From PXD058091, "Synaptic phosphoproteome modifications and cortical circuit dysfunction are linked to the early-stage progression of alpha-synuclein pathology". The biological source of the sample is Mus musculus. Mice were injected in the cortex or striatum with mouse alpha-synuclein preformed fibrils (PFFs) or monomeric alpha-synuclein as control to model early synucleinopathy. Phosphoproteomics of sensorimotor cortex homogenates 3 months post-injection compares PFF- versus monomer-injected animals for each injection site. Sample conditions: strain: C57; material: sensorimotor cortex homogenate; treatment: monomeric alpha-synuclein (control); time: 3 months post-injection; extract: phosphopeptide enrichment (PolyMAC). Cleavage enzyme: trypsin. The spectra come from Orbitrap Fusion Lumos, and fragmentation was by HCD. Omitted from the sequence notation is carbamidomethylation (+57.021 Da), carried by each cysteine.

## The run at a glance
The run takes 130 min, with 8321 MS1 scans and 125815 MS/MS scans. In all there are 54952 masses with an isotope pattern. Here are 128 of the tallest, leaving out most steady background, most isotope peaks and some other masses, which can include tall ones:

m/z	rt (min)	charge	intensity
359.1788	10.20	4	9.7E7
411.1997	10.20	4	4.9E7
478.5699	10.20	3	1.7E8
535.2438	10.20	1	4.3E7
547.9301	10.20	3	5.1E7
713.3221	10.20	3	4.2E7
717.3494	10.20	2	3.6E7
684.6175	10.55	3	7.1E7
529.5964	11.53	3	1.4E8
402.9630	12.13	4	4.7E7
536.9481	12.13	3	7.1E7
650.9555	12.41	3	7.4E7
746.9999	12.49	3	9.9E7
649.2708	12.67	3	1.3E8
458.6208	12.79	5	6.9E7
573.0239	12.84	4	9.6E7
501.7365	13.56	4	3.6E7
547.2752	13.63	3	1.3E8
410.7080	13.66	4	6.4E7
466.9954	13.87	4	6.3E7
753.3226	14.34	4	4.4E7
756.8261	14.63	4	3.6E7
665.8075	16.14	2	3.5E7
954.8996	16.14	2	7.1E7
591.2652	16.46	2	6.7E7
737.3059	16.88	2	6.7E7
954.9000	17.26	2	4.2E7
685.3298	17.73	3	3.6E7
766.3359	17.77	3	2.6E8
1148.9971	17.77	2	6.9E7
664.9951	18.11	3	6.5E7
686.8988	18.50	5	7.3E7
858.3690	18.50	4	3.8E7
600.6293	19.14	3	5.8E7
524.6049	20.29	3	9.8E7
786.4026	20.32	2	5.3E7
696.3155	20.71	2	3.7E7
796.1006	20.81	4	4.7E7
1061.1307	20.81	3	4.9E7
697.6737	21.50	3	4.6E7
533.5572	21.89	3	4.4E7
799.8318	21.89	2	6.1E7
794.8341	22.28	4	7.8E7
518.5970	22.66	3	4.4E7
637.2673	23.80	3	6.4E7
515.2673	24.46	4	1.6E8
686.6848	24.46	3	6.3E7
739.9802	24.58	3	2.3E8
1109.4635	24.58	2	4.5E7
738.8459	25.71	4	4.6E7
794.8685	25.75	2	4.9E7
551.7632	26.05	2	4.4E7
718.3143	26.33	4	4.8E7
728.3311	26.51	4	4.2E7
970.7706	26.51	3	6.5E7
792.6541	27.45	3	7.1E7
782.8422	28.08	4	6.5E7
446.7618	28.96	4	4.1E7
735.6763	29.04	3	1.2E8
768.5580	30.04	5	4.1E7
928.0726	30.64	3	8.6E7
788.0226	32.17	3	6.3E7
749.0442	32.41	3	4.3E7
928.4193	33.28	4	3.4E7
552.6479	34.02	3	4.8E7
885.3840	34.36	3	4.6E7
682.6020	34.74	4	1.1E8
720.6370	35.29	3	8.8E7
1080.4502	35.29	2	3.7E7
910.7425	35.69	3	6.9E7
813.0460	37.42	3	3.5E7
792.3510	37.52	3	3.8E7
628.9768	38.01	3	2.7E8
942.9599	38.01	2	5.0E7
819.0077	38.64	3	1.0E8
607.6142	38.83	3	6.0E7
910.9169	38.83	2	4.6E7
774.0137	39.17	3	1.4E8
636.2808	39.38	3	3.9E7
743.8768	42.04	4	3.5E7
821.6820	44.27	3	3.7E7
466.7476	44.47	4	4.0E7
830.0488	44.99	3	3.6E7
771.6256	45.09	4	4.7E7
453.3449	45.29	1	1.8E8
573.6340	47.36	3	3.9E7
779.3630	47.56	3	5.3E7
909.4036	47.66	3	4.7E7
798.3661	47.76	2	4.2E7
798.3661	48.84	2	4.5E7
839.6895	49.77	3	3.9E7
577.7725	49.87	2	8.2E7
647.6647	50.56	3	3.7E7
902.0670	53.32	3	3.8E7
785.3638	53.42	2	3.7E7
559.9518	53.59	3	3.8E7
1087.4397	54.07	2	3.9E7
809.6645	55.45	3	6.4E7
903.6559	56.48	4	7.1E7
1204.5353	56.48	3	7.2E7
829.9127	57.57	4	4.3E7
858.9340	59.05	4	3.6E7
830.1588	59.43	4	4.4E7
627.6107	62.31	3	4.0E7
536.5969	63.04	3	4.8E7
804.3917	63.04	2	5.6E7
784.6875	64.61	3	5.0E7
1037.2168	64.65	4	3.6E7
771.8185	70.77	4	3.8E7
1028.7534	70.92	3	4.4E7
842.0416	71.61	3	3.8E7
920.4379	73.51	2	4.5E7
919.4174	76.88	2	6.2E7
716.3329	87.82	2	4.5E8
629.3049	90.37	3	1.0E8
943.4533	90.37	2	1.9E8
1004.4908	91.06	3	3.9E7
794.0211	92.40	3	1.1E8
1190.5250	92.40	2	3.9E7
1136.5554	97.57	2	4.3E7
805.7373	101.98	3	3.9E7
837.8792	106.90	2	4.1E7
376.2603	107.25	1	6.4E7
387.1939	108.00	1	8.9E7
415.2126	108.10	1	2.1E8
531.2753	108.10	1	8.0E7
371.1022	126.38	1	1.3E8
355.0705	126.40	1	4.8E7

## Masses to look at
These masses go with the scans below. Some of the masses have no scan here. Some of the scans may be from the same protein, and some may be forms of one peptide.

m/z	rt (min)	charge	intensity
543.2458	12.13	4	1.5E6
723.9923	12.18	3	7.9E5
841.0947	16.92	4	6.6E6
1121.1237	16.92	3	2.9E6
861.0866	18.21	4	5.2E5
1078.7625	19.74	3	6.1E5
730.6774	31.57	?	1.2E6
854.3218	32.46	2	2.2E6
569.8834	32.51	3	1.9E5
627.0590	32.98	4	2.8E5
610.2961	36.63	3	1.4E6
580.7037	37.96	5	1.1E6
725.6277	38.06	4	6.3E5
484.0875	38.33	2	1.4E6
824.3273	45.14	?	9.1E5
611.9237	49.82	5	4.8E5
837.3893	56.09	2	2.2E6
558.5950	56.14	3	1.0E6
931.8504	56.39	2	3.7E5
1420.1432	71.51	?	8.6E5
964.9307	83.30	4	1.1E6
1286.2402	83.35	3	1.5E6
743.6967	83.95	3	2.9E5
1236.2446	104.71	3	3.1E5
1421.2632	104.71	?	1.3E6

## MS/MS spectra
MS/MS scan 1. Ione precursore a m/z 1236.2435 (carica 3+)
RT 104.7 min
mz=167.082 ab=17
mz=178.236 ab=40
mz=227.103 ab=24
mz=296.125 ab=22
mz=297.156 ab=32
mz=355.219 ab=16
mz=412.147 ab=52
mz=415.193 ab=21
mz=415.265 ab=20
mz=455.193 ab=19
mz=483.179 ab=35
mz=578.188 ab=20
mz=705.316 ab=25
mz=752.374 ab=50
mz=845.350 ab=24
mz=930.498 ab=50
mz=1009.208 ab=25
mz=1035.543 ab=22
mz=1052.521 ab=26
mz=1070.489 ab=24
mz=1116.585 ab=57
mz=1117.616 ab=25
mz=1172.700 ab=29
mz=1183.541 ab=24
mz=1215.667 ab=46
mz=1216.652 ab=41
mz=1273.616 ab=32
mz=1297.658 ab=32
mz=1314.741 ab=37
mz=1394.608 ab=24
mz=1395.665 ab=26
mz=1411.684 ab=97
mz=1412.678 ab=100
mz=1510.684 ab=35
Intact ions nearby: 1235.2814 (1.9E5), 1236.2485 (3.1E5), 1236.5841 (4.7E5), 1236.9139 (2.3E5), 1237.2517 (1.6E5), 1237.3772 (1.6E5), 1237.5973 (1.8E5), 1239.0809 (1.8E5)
Putative peptide: TGSESSRPNT(+79.97)ALLDPSS(+79.97)PEFSAVVSVGDWLQAIK at M+1
Posterior probability: 0.25
Not ruled out: T(+79.97)GSESSRPNTALLDPSS(+79.97)PEFSAVVSVGDWLQAIK at M+1 (0.10); TGSES(+79.97)SRPNTALLDPSS(+79.97)PEFSAVVSVGDWLQAIK at M+1 (0.10); TGS(+79.97)ESSRPNTALLDPSS(+79.97)PEFSAVVSVGDWLQAIK at M+1 (0.10)
Fragment ions, taking the likeliest candidate: 415.193: int(DWL) | 705.316: b(7) | 930.498: y(8) | 1070.489: b(11)-H3PO4 | 1116.585: y(10) | 1183.541: b(12)-H3PO4 | 1215.667: y(11) | 1314.741: y(12) | 1394.608: b(13) | 1395.665: y(25)++ | 1411.684: b(14)-H3PO4 | 1412.678: b(14)-H3PO4 M+1

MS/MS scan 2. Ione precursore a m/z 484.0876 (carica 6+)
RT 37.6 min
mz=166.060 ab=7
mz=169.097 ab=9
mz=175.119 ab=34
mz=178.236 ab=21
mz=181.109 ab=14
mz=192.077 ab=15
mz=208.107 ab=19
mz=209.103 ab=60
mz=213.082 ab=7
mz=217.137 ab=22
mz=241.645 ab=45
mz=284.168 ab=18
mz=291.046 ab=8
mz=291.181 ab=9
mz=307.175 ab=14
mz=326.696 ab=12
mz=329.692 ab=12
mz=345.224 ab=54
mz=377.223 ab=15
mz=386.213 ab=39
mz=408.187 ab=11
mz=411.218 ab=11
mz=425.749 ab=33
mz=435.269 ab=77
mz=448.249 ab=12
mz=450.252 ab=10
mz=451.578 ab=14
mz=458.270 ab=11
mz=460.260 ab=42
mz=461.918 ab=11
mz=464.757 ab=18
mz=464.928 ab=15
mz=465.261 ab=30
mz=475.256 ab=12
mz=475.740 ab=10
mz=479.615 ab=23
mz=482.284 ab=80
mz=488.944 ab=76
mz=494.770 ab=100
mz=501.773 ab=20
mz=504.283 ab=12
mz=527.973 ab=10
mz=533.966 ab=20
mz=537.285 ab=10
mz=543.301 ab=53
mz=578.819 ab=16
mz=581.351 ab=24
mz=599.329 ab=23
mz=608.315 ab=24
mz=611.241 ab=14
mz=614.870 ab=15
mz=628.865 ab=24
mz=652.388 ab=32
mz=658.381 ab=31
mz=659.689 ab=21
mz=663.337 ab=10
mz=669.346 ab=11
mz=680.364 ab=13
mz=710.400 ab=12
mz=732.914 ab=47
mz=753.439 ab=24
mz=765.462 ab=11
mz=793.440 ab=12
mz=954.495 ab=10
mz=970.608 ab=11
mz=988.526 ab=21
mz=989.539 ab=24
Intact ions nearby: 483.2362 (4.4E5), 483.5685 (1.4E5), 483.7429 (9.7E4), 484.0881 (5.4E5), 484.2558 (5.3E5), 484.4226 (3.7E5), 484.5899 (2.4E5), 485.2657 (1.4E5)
Putative peptide: AHSAQIAKPIRPGHYPASS(+79.97)PTAVHAVR
Posterior probability: 0.70
Not ruled out: AHSAQIAKPIRPGHY(+79.97)PASSPTAVHAVR (0.25)
Fragment ions, taking the likeliest candidate: 169.097: int(PA) | 175.119: y(1) | 181.109: a(2) | 209.103: b(2) | 241.645: y(4)++ | 284.168: y(8)+++ | 291.181: y(5)++ | 326.696: y(6)++ | 345.224: y(3) | 377.223: y(7)++ | 425.749: y(8)++ | 460.260: y(9)-H3PO4++ | 465.261: y(4)-NH3 | 482.284: y(4) | 488.944: b(14)+++ | 543.301: b(15)+++ | 581.351: y(5) | 599.329: b(17)+++ | 608.315: b(6) | 652.388: y(6) | 658.381: int(PIRPGH) | 669.346: y(13)-H3PO4++ | 732.914: b(14)++ | 753.439: y(7)

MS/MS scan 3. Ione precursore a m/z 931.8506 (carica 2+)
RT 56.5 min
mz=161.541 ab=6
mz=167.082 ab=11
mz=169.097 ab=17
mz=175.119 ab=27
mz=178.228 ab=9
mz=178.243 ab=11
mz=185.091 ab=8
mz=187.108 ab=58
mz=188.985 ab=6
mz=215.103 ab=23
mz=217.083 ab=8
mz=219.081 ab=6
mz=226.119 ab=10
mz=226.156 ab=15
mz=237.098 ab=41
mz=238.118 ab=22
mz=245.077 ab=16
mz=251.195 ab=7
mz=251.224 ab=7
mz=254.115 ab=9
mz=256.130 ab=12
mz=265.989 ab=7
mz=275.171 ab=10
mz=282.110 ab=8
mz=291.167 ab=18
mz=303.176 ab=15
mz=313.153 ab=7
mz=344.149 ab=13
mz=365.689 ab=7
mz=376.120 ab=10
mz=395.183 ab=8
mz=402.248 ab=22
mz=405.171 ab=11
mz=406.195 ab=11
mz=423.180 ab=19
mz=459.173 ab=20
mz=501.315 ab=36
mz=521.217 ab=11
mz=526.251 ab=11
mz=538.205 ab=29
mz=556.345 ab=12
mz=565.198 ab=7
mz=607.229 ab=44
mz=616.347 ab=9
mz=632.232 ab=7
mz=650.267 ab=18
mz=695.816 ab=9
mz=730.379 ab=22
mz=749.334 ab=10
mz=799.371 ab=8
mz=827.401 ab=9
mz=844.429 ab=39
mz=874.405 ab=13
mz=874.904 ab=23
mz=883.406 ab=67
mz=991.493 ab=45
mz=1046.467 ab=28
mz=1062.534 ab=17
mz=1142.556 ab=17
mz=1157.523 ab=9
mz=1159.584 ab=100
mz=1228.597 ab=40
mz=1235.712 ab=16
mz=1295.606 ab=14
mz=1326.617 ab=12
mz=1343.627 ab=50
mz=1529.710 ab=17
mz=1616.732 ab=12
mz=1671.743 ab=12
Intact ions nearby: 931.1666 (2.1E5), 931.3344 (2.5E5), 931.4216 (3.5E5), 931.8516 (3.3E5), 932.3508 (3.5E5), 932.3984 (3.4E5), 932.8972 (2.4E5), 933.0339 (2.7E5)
Putative peptide: DVEDMELS(+79.97)DVEDDGSK
Posterior probability: 0.99
Fragment ions: 187.108: a(2) | 215.103: b(2) | 291.167: y(3) | 344.149: b(3) | 406.195: y(4) | 459.173: b(4) | 521.217: y(5) | 650.267: y(6) | 749.334: y(7) | 1046.467: y(10)-H3PO4

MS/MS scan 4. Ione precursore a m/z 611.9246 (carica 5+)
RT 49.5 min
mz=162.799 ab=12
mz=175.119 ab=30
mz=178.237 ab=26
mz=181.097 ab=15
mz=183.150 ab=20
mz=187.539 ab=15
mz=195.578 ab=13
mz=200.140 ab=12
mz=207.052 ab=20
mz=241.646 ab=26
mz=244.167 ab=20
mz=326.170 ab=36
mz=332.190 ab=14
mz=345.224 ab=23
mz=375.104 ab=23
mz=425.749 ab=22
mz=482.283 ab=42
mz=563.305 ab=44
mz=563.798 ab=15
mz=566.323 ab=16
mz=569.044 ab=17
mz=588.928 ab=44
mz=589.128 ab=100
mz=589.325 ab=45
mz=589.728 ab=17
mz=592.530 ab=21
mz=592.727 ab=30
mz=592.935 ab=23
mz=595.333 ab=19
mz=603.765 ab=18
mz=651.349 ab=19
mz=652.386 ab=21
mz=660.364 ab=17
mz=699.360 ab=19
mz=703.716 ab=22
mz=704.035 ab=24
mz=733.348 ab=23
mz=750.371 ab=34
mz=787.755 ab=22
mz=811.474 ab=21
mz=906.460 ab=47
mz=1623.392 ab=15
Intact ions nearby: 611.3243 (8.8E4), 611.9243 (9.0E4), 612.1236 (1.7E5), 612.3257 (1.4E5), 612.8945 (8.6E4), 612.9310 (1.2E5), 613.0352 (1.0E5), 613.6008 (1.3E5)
Putative peptide: RAHSAQIAKPIRPGHY(+79.97)PASSPTAVHAVR
Posterior probability: 0.50
Fragment ions: 175.119: y(1) | 241.646: y(4)++ | 326.170: b(6)++ | 345.224: y(3) | 425.749: y(8)++ | 482.283: y(4) | 652.386: y(6)

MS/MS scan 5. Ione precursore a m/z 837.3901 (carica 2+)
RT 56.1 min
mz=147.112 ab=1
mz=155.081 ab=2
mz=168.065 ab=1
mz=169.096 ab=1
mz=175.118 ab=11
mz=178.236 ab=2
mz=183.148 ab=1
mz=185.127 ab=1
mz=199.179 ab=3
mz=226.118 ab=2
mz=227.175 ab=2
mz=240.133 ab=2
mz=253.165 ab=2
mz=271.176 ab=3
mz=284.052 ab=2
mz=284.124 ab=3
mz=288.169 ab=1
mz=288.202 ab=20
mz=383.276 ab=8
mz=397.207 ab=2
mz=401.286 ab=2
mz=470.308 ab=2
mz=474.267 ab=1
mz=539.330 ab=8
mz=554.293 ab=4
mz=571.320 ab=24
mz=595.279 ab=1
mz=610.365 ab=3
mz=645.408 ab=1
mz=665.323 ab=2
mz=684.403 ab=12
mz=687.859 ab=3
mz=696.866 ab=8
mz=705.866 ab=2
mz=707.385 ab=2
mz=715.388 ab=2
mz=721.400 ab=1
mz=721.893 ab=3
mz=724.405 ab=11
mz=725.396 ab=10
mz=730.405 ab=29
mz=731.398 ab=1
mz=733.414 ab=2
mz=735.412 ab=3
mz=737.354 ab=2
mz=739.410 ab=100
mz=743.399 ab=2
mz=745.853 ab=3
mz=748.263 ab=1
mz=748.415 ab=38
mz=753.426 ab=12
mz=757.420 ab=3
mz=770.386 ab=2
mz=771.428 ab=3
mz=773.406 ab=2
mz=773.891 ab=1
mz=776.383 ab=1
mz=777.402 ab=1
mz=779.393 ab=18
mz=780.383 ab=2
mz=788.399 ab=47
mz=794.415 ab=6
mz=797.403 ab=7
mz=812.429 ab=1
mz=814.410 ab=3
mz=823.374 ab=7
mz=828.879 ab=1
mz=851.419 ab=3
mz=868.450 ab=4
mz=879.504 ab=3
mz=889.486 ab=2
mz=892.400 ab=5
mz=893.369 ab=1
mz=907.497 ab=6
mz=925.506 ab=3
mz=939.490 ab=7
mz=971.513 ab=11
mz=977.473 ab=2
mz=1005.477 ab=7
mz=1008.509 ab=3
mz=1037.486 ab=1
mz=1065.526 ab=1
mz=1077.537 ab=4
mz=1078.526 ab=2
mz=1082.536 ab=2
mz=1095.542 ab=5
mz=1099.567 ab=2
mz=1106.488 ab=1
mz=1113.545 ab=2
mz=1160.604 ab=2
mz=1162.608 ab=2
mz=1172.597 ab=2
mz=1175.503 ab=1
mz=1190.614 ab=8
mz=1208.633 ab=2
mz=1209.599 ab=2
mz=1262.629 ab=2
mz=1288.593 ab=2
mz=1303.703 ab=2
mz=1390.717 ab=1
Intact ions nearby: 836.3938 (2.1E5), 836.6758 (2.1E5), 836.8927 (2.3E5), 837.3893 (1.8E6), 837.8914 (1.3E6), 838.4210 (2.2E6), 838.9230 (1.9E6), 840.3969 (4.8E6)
Putative peptide: LLRSS(+79.97)ADS(+79.97)LPGELR
Posterior probability: 0.98
Fragment ions: 175.118: y(1) | 199.179: a(2) | 227.175: b(2) | 271.176: y(2)-NH3 | 284.124: int(PGE) | 288.202: y(2) | 383.276: b(3) | 397.207: int(LPGE) | 470.308: b(4) | 474.267: y(4) | 539.330: b(5)-H3PO4 | 554.293: y(5)-NH3 | 571.320: y(5) | 610.365: b(6)-H3PO4 | 684.403: y(6) | 725.396: b(7)-H3PO4 | 753.426: y(7)-H3PO4 | 788.399: precursor-H3PO4++ | 823.374: b(7) | 828.879: precursor-NH3++ | 868.450: y(8)-H3PO4 | 892.400: b(8)-H3PO4 | 939.490: y(9)-H3PO4 | 1005.477: b(9)-H3PO4 | 1106.488: y(10)-H3PO4 | 1288.593: b(12)-H3PO4

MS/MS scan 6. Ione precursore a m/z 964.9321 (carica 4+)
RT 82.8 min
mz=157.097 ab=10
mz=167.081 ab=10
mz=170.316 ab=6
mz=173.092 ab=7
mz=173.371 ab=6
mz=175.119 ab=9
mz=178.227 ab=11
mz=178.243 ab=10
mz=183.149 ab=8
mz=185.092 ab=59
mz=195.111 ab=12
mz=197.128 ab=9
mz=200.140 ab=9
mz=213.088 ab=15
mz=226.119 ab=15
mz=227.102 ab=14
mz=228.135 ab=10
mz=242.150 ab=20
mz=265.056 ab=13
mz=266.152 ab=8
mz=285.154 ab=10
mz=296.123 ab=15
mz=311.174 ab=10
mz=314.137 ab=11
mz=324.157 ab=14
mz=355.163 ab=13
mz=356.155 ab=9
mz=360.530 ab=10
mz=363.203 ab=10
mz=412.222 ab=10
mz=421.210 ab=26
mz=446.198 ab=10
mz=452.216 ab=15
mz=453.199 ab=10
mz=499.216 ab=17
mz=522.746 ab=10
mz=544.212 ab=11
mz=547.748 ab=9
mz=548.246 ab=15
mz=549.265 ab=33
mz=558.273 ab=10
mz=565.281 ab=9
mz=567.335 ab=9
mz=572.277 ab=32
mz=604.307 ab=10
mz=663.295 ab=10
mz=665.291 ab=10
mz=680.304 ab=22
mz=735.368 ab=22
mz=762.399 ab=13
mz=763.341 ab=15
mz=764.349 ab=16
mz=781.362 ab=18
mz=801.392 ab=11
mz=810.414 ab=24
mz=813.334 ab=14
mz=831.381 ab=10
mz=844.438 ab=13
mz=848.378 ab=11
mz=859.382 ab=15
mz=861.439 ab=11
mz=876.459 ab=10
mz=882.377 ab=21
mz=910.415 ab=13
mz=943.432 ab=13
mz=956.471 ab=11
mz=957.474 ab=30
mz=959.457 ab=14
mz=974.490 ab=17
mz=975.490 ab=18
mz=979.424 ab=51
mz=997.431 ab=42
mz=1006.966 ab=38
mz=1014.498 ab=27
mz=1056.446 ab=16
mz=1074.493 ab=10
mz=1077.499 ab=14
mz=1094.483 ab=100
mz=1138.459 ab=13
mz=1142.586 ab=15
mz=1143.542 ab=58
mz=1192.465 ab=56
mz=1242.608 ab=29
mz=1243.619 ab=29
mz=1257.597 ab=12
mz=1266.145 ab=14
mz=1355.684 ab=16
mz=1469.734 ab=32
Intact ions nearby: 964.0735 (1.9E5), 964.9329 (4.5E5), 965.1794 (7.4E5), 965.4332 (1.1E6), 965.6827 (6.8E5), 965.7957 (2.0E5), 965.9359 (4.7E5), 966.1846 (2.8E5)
Putative peptide: VGGAKPAGGDFGEVLNSTANATSTMTTEPPPEQMTES(+79.97)P
Posterior probability: 0.90
Fragment ions: 157.097: b(2) | 185.092: y(2)-H3PO4 | 226.119: int(PAG) | 265.056: y(2)-H2O | 285.154: b(4) | 311.174: b(8)-NH3++ | 314.137: y(3)-H3PO4 | 324.157: int(EPP) | 355.163: int(PEQ) | 421.210: int(EPPP) | 452.216: int(PPEQ) | 549.265: int(PPPEQ) | 572.277: b(13)++ | 680.304: int(PPPEQM) | 735.368: b(16)++ | 810.414: b(10) | 957.474: b(11) | 997.431: y(9)-H3PO4 | 1014.498: b(12) | 1094.483: y(10)-H3PO4 | 1143.542: b(13) | 1192.465: y(10) | 1242.608: b(14) | 1243.619: b(14) M+1 | 1355.684: b(15) | 1469.734: b(16)

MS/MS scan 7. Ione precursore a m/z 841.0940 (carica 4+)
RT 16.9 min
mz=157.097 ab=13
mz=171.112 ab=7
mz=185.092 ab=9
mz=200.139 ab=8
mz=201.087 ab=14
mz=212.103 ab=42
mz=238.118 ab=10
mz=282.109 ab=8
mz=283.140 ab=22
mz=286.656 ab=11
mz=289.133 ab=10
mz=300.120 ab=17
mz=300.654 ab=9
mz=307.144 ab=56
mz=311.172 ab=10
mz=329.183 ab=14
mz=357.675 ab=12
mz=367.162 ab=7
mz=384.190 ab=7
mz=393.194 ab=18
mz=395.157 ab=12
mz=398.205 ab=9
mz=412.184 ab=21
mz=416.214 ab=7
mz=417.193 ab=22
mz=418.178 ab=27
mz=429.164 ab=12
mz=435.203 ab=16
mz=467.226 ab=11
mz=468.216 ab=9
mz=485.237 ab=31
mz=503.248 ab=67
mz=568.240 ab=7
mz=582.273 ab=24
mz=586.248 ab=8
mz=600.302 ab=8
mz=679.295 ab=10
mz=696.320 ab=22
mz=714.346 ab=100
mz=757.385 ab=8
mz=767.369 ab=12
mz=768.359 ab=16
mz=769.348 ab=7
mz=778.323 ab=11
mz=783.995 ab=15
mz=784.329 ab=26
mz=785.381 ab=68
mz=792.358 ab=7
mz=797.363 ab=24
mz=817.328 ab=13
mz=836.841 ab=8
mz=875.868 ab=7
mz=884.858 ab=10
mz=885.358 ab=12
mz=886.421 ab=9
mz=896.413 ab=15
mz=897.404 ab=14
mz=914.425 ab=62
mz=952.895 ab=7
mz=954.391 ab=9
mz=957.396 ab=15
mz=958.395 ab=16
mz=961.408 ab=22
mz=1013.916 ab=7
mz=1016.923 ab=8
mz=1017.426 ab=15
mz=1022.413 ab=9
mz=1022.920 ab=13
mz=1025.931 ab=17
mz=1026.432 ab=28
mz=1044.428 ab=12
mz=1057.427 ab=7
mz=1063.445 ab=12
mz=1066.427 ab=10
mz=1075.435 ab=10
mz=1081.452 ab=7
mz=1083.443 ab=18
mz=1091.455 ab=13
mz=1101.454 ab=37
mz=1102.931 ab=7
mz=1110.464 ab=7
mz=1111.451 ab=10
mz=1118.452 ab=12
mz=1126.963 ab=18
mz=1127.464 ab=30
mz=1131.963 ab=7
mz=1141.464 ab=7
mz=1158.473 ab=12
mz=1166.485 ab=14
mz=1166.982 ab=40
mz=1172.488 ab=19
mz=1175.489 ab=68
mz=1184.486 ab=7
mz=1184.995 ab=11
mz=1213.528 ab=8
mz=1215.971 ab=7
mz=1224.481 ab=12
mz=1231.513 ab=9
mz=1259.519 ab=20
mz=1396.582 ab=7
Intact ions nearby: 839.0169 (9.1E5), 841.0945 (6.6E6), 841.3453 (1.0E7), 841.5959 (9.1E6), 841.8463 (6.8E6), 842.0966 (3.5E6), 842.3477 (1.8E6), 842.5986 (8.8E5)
Putative peptide: KAESSPNAEPSDEGNS(+79.97)REHSAGSCTNFQCK
Posterior probability: 0.95
Fragment ions: 157.097: int(SP-CO) | 185.092: int(SP) | 200.139: b(2) | 201.087: int(AE) | 212.103: int(PN) | 282.109: int(PSD-H2O) | 283.140: int(PNA) | 289.133: y(2)-H2O | 300.120: int(PSD) | 300.654: b(6)++ | 307.144: y(2) | 311.172: b(3)-H2O | 329.183: b(3) | 357.675: b(7)++ | 384.190: b(8)-H2O++ | 393.194: b(8)++ | 398.205: b(4)-H2O | 412.184: int(PNAE) | 416.214: b(4) | 417.193: y(3)-H2O | 418.178: y(3)-NH3 | 429.164: int(EPSD) | 435.203: y(3) | 485.237: b(5)-H2O | 503.248: b(5) | 582.273: y(4) | 600.302: b(6) | 679.295: y(5)-NH3 | 696.320: y(5) | 714.346: b(7) | 757.385: a(8) | 767.369: b(8)-H2O | 768.359: b(8)-NH3 | 785.381: b(8) | 797.363: y(6) | 836.841: precursor-NH3++++ | 896.413: b(9)-H2O | 897.404: b(9)-NH3 | 914.425: b(9) | 957.396: y(7) | 958.395: y(7) M+1 | 961.408: y(17)-H3PO4++ | 1025.931: y(18)-H3PO4++ | 1026.432: y(18)-H3PO4++ M+1 | 1044.428: y(8) | 1083.443: y(9)-H2O | 1101.454: y(9) | 1126.963: y(20)-H3PO4++ | 1127.464: y(20)-H3PO4++ M+1 | 1172.488: y(10) | 1175.489: y(21)-H3PO4++ | 1213.528: b(12) | 1215.971: y(21)-NH3++ | 1224.481: y(21)++ | 1259.519: y(11) | 1396.582: y(12)

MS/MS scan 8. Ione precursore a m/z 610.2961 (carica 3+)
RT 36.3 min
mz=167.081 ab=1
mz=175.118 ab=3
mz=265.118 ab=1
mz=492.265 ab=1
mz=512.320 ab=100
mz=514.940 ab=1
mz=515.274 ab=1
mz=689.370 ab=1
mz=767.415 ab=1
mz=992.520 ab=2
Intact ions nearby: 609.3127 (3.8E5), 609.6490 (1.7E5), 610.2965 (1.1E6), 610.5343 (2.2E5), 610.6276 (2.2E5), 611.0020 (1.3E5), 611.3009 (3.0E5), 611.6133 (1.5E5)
Putative peptide: STS(+79.97)PPSSLPQPHGSTLR
Posterior probability: 0.30
Not ruled out: STSPPSS(+79.97)LPQPHGSTLR (0.10); STSPPS(+79.97)SLPQPHGSTLR (0.05); S(+79.97)TSPPSSLPQPHGSTLR (0.05)
Fragment ions, taking the likeliest candidate: 175.118: y(1) | 767.415: y(7) | 992.520: y(9)

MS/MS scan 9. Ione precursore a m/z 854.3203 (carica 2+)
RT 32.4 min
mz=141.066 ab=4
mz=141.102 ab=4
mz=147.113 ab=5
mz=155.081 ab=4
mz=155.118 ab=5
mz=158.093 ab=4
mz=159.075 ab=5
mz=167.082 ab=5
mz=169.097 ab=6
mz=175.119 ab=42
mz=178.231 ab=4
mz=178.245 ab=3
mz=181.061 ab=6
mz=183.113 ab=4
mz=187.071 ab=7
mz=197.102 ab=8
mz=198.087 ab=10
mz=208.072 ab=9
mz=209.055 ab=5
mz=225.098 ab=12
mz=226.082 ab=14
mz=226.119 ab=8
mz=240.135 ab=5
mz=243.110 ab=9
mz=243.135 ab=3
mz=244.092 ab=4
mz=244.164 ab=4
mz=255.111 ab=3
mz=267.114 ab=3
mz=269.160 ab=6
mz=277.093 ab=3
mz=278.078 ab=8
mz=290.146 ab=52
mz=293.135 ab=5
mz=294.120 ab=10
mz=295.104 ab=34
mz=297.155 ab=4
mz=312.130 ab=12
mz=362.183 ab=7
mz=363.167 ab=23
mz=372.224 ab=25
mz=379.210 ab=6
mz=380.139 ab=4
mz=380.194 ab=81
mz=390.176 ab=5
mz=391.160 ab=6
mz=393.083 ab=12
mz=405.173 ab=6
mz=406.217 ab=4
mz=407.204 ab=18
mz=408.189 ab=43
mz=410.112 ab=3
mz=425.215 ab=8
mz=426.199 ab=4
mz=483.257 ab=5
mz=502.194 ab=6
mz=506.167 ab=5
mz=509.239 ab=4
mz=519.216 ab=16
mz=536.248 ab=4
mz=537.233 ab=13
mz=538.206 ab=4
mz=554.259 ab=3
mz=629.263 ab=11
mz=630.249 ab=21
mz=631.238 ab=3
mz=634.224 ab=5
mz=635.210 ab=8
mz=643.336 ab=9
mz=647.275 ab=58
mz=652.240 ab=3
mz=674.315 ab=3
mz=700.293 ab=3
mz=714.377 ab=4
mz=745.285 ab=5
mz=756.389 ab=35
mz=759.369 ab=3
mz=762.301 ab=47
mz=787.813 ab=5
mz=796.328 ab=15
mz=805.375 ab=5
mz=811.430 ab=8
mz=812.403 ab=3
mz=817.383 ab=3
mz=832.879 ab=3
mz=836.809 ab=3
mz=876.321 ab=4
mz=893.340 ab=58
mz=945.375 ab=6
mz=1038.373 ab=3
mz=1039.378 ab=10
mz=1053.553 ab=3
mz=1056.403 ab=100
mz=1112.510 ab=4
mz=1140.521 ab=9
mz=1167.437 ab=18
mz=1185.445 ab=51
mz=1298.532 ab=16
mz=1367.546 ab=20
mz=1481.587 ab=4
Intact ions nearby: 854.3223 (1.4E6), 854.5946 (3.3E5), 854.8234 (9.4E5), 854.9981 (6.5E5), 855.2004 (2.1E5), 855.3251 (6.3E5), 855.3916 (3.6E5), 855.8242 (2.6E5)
Putative peptide: QNS(+79.97)LEYMDQNDDR
Posterior probability: 0.99
Fragment ions: 158.093: y(1)-NH3 | 175.119: y(1) | 225.098: b(2)-H2O | 226.082: b(2)-NH3 | 243.110: b(2) | 243.135: int(LE) | 244.092: int(DQ) | 290.146: y(2) | 312.130: b(3)-H3PO4 | 393.083: b(3)-NH3 | 405.173: y(3) | 410.112: b(3) | 425.215: b(4)-H3PO4 | 502.194: y(4)-NH3 | 506.167: b(4)-NH3 | 519.216: y(4) | 554.259: b(5)-H3PO4 | 629.263: y(5)-H2O | 630.249: y(5)-NH3 | 634.224: b(5)-H2O | 635.210: b(5)-NH3 | 647.275: y(5) | 652.240: b(5) | 762.301: y(6) | 876.321: y(7)-NH3 | 893.340: y(7) | 1039.378: y(8)-NH3 | 1056.403: y(8) | 1167.437: y(9)-H2O | 1185.445: y(9) | 1298.532: y(10) | 1367.546: y(11)-H3PO4 | 1481.587: y(12)-H3PO4

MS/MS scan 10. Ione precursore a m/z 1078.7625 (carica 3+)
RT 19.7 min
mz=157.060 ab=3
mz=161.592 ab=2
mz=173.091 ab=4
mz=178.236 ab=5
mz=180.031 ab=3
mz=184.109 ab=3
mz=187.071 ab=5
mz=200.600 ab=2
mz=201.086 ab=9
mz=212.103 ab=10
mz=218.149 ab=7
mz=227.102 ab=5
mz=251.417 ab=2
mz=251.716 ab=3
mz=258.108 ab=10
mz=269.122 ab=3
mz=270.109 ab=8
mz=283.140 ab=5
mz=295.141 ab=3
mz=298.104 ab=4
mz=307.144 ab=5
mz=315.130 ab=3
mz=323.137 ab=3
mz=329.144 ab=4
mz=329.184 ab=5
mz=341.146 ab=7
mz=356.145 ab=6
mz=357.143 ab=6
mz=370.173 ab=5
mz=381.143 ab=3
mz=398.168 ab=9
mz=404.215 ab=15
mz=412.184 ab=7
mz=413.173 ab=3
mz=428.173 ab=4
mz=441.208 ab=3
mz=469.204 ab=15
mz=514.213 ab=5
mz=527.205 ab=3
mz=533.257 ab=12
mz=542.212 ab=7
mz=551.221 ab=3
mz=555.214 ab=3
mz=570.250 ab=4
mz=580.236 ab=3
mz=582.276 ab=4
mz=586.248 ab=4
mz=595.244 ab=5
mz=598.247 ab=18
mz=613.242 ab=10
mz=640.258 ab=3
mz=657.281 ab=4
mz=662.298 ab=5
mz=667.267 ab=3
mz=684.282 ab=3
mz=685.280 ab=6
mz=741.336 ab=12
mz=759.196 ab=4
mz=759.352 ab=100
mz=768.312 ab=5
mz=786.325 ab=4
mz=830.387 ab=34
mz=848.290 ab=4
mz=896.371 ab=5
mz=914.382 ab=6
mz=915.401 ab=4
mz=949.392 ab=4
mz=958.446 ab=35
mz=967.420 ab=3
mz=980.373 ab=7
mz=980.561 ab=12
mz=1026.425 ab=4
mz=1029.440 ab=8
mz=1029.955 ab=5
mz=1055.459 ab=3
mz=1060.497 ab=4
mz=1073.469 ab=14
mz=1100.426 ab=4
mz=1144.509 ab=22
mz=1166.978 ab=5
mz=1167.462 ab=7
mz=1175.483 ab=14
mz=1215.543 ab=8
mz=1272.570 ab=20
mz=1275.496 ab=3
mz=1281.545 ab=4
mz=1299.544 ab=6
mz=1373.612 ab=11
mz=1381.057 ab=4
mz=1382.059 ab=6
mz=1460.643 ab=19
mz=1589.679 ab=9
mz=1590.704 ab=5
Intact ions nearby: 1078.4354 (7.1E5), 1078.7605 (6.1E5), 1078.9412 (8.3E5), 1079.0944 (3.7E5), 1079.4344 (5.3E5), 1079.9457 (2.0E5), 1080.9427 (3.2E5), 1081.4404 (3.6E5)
Putative peptide: AESSPNAEPSDEGNSREHSAGS(+79.97)CTNFQCK at M+1
Posterior probability: 0.45
Not ruled out: AESSPNAEPSDEGNSREHSAGSCT(+79.97)NFQCK at M+1 (0.25); AESSPNAEPSDEGNSREHS(+79.97)AGSCTNFQCK at M+1 (0.15)
Fragment ions, taking the likeliest candidate: 173.091: a(2) | 201.086: b(2) | 270.109: b(3)-H2O | 307.144: y(2) | 357.143: b(4)-H2O | 542.212: y(9)-H3PO4++ | 582.276: y(4) | 586.248: b(6) | 640.258: b(7)-NH3 | 657.281: b(7) | 768.312: b(8)-H2O | 786.325: b(8) | 1026.425: y(8)-H3PO4 | 1055.459: b(21)++ | 1175.483: y(21)-H3PO4++ | 1381.057: y(25)-H3PO4++

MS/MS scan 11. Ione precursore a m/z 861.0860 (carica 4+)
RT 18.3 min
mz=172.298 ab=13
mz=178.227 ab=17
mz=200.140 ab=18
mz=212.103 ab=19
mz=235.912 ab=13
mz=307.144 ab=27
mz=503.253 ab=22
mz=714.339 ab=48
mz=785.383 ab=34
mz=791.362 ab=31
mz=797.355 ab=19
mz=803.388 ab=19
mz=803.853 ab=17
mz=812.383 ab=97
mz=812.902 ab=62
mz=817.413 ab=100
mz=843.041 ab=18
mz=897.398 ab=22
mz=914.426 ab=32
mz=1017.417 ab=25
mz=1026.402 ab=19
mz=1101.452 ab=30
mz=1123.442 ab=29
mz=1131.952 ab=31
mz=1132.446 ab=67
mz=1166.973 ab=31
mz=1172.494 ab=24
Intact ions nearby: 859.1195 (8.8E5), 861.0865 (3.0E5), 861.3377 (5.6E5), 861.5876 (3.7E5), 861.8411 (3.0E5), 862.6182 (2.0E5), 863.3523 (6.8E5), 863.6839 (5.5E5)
Putative peptide: KAESSPNAEPS(+79.97)DEGNS(+79.97)REHSAGSCTNFQCK
Posterior probability: 0.35
Not ruled out: KAESSPNAEPSDEGNS(+79.97)REHS(+79.97)AGSCTNFQCK (0.25); KAESSPNAEPS(+79.97)DEGNSREHS(+79.97)AGSCTNFQCK (0.25)
Fragment ions, taking the likeliest candidate: 200.140: b(2) | 212.103: int(PN) | 307.144: y(2) | 503.253: b(5) | 714.339: b(7) | 785.383: b(8) | 797.355: y(6) | 897.398: b(9)-NH3 | 914.426: b(9) | 1026.402: y(8)-H2O | 1101.452: y(9) | 1123.442: y(19)-H2O++ | 1132.446: y(19)++ | 1172.494: y(10)

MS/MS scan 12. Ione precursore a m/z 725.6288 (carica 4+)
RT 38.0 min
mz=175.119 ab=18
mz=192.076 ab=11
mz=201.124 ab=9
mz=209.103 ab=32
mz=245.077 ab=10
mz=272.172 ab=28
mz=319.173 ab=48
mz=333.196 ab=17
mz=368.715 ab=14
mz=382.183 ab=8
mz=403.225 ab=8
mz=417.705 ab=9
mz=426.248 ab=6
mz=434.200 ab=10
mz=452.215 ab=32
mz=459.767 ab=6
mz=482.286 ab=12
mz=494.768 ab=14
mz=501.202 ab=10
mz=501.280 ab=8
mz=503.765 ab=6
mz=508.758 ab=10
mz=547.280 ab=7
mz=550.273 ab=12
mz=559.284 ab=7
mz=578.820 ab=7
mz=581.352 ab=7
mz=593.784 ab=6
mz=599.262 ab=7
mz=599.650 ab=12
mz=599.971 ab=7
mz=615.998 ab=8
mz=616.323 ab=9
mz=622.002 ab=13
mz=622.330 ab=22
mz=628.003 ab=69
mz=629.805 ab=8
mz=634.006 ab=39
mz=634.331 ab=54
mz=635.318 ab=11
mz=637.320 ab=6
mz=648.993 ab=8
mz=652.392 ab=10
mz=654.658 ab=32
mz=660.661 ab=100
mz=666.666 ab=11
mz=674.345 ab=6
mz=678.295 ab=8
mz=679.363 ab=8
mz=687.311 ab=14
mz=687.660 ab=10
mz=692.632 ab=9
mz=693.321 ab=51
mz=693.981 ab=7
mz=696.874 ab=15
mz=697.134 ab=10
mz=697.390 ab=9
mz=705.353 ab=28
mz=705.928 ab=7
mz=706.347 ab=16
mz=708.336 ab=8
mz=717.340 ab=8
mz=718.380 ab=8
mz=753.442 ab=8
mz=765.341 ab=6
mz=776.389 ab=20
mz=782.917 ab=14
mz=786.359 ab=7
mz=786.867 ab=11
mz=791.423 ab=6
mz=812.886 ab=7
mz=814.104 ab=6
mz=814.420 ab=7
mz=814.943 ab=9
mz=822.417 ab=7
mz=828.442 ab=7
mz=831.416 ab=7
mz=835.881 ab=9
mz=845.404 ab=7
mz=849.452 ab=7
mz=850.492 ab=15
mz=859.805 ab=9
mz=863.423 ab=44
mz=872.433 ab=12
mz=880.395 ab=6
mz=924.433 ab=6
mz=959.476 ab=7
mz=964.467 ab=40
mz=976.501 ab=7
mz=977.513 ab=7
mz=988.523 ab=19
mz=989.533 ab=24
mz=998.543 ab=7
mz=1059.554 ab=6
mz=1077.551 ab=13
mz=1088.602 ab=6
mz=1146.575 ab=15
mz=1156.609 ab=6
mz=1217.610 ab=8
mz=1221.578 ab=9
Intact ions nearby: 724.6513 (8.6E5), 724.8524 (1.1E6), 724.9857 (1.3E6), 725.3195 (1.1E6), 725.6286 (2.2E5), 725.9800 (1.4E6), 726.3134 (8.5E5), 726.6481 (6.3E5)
Putative peptide: AHSAQIAKPIRPGHY(+79.97)PASSPTAVHAVR
Posterior probability: 0.85
Fragment ions: 175.119: y(1) | 209.103: b(2) | 368.715: y(7)-NH3++ | 482.286: y(4) | 503.765: y(10)-H2O++ | 581.352: y(5) | 652.392: y(6) | 679.363: b(7) | 753.442: y(7) | 786.867: y(14)++ | 850.492: y(8) | 1146.575: y(21)++

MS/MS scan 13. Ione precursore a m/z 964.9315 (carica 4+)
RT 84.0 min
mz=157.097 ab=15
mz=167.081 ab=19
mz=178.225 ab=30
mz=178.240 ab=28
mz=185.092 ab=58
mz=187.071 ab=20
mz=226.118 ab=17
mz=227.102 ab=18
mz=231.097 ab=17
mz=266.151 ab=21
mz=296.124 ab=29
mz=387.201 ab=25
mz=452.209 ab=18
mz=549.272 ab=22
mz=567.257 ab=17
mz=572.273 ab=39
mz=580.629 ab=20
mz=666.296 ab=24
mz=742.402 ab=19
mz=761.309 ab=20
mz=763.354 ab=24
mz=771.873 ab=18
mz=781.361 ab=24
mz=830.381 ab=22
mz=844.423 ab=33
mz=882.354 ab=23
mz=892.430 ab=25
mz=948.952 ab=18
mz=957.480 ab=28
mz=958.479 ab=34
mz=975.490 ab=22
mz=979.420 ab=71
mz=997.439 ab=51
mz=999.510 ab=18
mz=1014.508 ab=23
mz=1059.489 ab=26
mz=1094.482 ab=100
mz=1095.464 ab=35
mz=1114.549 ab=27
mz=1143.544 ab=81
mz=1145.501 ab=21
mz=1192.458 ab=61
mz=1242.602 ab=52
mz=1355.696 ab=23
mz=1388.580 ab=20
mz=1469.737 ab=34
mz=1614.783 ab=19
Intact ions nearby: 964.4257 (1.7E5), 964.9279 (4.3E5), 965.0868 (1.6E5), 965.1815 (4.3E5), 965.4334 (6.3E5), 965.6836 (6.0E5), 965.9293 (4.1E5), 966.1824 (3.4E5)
The same precursor as scan 6. Shared peaks include scan 6's b(11), b(12), b(13), b(13)++, b(14), b(15), b(16) and y(10).
Putative peptide: VGGAKPAGGDFGEVLNSTANATSTMTTEPPPEQMTES(+79.97)P
Posterior probability: 0.85
Fragment ions: 157.097: b(2) | 185.092: y(2)-H3PO4 | 187.071: int(GE) | 226.118: int(PAG) | 227.102: int(EP) | 231.097: int(TE) | 572.273: b(13)++ | 948.952: b(21)-NH3++ | 957.480: b(11) | 1014.508: b(12) | 1094.482: y(10)-H3PO4 | 1143.544: b(13) | 1192.458: y(10) | 1242.602: b(14) | 1355.696: b(15) | 1469.737: b(16)

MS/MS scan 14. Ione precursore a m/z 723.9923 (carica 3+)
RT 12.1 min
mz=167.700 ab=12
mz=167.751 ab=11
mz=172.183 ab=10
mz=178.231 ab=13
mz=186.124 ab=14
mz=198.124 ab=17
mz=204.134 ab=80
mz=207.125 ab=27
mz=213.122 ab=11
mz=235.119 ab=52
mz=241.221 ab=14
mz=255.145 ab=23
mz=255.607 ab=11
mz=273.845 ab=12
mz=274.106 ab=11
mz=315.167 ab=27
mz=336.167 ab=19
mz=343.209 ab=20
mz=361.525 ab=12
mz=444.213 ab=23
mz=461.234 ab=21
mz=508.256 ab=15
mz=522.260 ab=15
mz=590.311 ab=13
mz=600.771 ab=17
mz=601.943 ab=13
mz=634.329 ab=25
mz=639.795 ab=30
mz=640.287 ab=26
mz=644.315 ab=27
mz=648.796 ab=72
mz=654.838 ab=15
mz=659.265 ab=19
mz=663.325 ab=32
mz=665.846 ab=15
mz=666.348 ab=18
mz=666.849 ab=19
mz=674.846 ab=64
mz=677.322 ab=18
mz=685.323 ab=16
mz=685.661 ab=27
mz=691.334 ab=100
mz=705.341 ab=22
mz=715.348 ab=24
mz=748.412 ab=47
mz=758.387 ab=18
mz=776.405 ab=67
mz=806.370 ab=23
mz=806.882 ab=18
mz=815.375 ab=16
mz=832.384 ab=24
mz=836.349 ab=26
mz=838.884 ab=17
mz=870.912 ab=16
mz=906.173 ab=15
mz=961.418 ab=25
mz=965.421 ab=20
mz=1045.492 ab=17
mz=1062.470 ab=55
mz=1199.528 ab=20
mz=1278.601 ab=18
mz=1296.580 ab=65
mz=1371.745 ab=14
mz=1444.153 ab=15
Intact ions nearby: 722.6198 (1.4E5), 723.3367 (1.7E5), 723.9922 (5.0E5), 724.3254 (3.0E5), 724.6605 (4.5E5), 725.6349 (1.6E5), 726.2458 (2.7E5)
Putative peptide: AAGS(+79.97)KEHIPHTEQQDQEGK
Posterior probability: 0.90
Fragment ions: 186.124: y(2)-H2O | 204.134: y(2) | 207.125: int(PH-CO) | 235.119: int(PH) | 315.167: y(3)-H2O | 336.167: int(PHT) | 444.213: y(4)-NH3 | 461.234: y(4) | 639.795: y(11)-H2O++ | 640.287: y(11)-NH3++ | 648.796: y(11)++ | 663.325: b(7)-H3PO4 | 691.334: precursor-H3PO4+++ | 705.341: y(12)++ | 776.405: b(8)-H3PO4 | 806.370: b(15)-H3PO4++ | 832.384: y(7) | 961.418: y(8) | 1062.470: y(9) | 1199.528: y(10) | 1296.580: y(11)

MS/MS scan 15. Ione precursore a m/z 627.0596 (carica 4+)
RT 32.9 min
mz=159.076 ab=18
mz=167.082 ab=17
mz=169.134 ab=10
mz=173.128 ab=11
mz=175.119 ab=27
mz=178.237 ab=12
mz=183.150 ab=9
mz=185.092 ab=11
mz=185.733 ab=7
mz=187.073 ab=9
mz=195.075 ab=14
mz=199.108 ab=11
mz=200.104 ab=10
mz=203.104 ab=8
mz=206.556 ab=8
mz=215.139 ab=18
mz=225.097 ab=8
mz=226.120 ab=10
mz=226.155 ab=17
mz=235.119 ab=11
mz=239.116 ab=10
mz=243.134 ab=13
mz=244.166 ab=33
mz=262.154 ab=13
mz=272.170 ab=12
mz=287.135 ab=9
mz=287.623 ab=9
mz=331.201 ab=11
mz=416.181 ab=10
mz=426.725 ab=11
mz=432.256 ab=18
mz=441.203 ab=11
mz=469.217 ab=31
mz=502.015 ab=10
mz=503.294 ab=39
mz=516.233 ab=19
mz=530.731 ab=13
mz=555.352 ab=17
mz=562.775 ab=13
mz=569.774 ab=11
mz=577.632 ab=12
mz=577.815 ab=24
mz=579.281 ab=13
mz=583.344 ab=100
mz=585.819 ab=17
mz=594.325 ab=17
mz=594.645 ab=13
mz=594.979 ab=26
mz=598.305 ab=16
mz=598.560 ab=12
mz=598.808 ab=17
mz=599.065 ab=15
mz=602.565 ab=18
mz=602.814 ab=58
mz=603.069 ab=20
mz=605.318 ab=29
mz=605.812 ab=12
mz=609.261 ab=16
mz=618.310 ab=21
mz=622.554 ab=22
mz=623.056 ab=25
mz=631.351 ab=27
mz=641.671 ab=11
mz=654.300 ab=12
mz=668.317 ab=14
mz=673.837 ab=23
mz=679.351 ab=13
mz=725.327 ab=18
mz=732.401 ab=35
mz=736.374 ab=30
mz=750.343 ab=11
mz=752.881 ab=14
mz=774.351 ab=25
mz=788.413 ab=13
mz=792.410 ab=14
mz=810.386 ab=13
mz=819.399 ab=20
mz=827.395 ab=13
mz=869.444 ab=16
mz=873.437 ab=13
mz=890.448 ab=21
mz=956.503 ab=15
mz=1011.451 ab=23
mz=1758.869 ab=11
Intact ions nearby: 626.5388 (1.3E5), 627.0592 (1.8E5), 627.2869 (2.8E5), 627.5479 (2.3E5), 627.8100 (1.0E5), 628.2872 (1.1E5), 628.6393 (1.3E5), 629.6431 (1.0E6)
Putative peptide: DRQS(+79.97)PLHGNHITISHTQAIGSR
Posterior probability: 0.98
Fragment ions: 175.119: y(1) | 262.154: y(2) | 426.725: y(8)-NH3++ | 432.256: y(4) | 469.217: b(4)-H3PO4 | 503.294: y(5) | 562.775: b(10)-H3PO4++ | 585.819: y(11)++ | 598.305: y(21)++++ | 598.560: y(21)++++ M+1 | 598.808: y(21)++++ M+2 | 602.565: precursor-H3PO4++++ | 622.554: precursor-H2O++++ | 631.351: y(6) | 668.317: b(17)+++ | 679.351: b(6)-H3PO4 | 732.401: y(7) | 869.444: y(8) | 873.437: b(8)-H3PO4 | 956.503: y(9)

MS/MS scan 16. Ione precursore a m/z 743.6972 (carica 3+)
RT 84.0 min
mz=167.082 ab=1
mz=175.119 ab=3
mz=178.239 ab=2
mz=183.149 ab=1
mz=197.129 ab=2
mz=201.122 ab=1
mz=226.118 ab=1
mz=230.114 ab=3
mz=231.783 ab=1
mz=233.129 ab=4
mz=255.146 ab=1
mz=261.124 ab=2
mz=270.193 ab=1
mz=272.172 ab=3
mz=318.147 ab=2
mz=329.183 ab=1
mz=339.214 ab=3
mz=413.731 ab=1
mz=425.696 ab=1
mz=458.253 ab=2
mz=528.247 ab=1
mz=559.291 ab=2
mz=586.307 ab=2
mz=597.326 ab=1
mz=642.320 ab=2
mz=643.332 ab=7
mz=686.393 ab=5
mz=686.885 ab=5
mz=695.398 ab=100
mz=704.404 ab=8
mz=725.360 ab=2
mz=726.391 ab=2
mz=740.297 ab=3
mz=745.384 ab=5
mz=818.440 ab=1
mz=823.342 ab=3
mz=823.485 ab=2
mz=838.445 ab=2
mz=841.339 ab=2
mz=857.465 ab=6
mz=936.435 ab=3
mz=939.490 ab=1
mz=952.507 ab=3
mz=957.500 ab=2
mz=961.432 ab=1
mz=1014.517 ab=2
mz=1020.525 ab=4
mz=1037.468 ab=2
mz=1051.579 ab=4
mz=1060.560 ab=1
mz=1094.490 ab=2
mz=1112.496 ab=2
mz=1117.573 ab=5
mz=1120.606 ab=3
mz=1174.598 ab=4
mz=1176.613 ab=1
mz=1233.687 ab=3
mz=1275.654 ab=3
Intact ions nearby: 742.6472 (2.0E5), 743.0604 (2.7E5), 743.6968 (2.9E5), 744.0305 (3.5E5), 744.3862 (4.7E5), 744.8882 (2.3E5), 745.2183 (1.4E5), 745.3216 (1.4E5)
Putative peptide: RTSS(+79.97)LDTITGPYLTGQWPR
Posterior probability: 0.40
Not ruled out: RTS(+79.97)SLDTITGPYLTGQWPR (0.40); RT(+79.97)SSLDTITGPYLTGQWPR (0.20)
Fragment ions, taking the likeliest candidate: 175.119: y(1) | 255.146: y(2)-NH3 | 272.172: y(2) | 318.147: int(GPY) | 458.253: y(3) | 528.247: b(9)++ | 559.291: y(9)++ | 586.307: y(4) | 642.320: b(6)-H3PO4 | 643.332: y(5) | 740.297: b(6) | 745.384: y(13)++ | 823.342: b(7)-H2O | 841.339: b(7) | 857.465: y(7) | 936.435: b(8)-H2O | 957.500: b(9)-H3PO4 | 1014.517: b(10)-H3PO4 | 1020.525: y(8) | 1037.468: b(9)-H2O | 1094.490: b(10)-H2O | 1112.496: b(10) | 1117.573: y(9) | 1174.598: y(10) | 1275.654: y(11)

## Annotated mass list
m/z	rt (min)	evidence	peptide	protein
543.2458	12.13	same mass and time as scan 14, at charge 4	AAGS(+79.97)KEHIPHTEQQDQEGK	Sparcl1
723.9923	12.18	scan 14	AAGS(+79.97)KEHIPHTEQQDQEGK	Sparcl1
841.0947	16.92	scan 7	KAESSPNAEPSDEGNS(+79.97)REHSAGSCTNFQCK	Sparcl1
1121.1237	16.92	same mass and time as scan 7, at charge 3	KAESSPNAEPSDEGNS(+79.97)REHSAGSCTNFQCK	Sparcl1
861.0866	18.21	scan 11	KAESSPNAEPS(+79.97)DEGNS(+79.97)REHSAGSCTNFQCK (site uncertain)	Sparcl1
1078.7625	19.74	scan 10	AESSPNAEPSDEGNSREHSAGS(+79.97)CTNFQCK at M+1 (site uncertain)	Sparcl1
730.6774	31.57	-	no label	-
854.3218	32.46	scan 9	QNS(+79.97)LEYMDQNDDR	Hepacam
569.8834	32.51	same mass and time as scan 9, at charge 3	QNS(+79.97)LEYMDQNDDR	Hepacam
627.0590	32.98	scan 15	DRQS(+79.97)PLHGNHITISHTQAIGSR	Glcci1
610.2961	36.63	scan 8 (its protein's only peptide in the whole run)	STS(+79.97)PPSSLPQPHGSTLR (only a guess)	Whrn, if the peptide is right (rests on one peptide)
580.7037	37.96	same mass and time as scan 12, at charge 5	AHSAQIAKPIRPGHY(+79.97)PASSPTAVHAVR	Kif5c
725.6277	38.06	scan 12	AHSAQIAKPIRPGHY(+79.97)PASSPTAVHAVR	Kif5c
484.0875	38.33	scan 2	AHSAQIAKPIRPGHYPASS(+79.97)PTAVHAVR (site uncertain)	Kif5c
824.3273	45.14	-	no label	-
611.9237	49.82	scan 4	RAHSAQIAKPIRPGHY(+79.97)PASSPTAVHAVR (uncertain)	Kif5c, if the peptide is right
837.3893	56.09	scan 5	LLRSS(+79.97)ADS(+79.97)LPGELR	a variant or close relative of Ncoa5
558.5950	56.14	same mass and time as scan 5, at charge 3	LLRSS(+79.97)ADS(+79.97)LPGELR	a variant or close relative of Ncoa5
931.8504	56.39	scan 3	DVEDMELS(+79.97)DVEDDGSK	Rprd2
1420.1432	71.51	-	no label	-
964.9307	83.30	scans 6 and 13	VGGAKPAGGDFGEVLNSTANATSTMTTEPPPEQMTES(+79.97)P	Tpd52
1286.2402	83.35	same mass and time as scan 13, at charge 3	VGGAKPAGGDFGEVLNSTANATSTMTTEPPPEQMTES(+79.97)P	Tpd52
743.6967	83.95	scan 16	RTSS(+79.97)LDTITGPYLTGQWPR (site uncertain)	Glcci1
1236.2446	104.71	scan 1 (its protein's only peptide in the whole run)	TGSESSRPNT(+79.97)ALLDPSS(+79.97)PEFSAVVSVGDWLQAIK at M+1 (only a guess)	Epha4, if the peptide is right (rests on one peptide)
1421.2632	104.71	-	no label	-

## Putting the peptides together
- Scans 7, 10, 11 and 14: 3 peptides of SPARC-like protein 1 (Sparcl1, P70663). These scans cover residues 280-298 and 396-425 of its 650 residues.
- Scans 15 and 16: 2 peptides of Glucocorticoid-induced transcript 1 protein (Glcci1, Q8K3I9). These scans cover residues 160-178 and 245-266 of its 537 residues.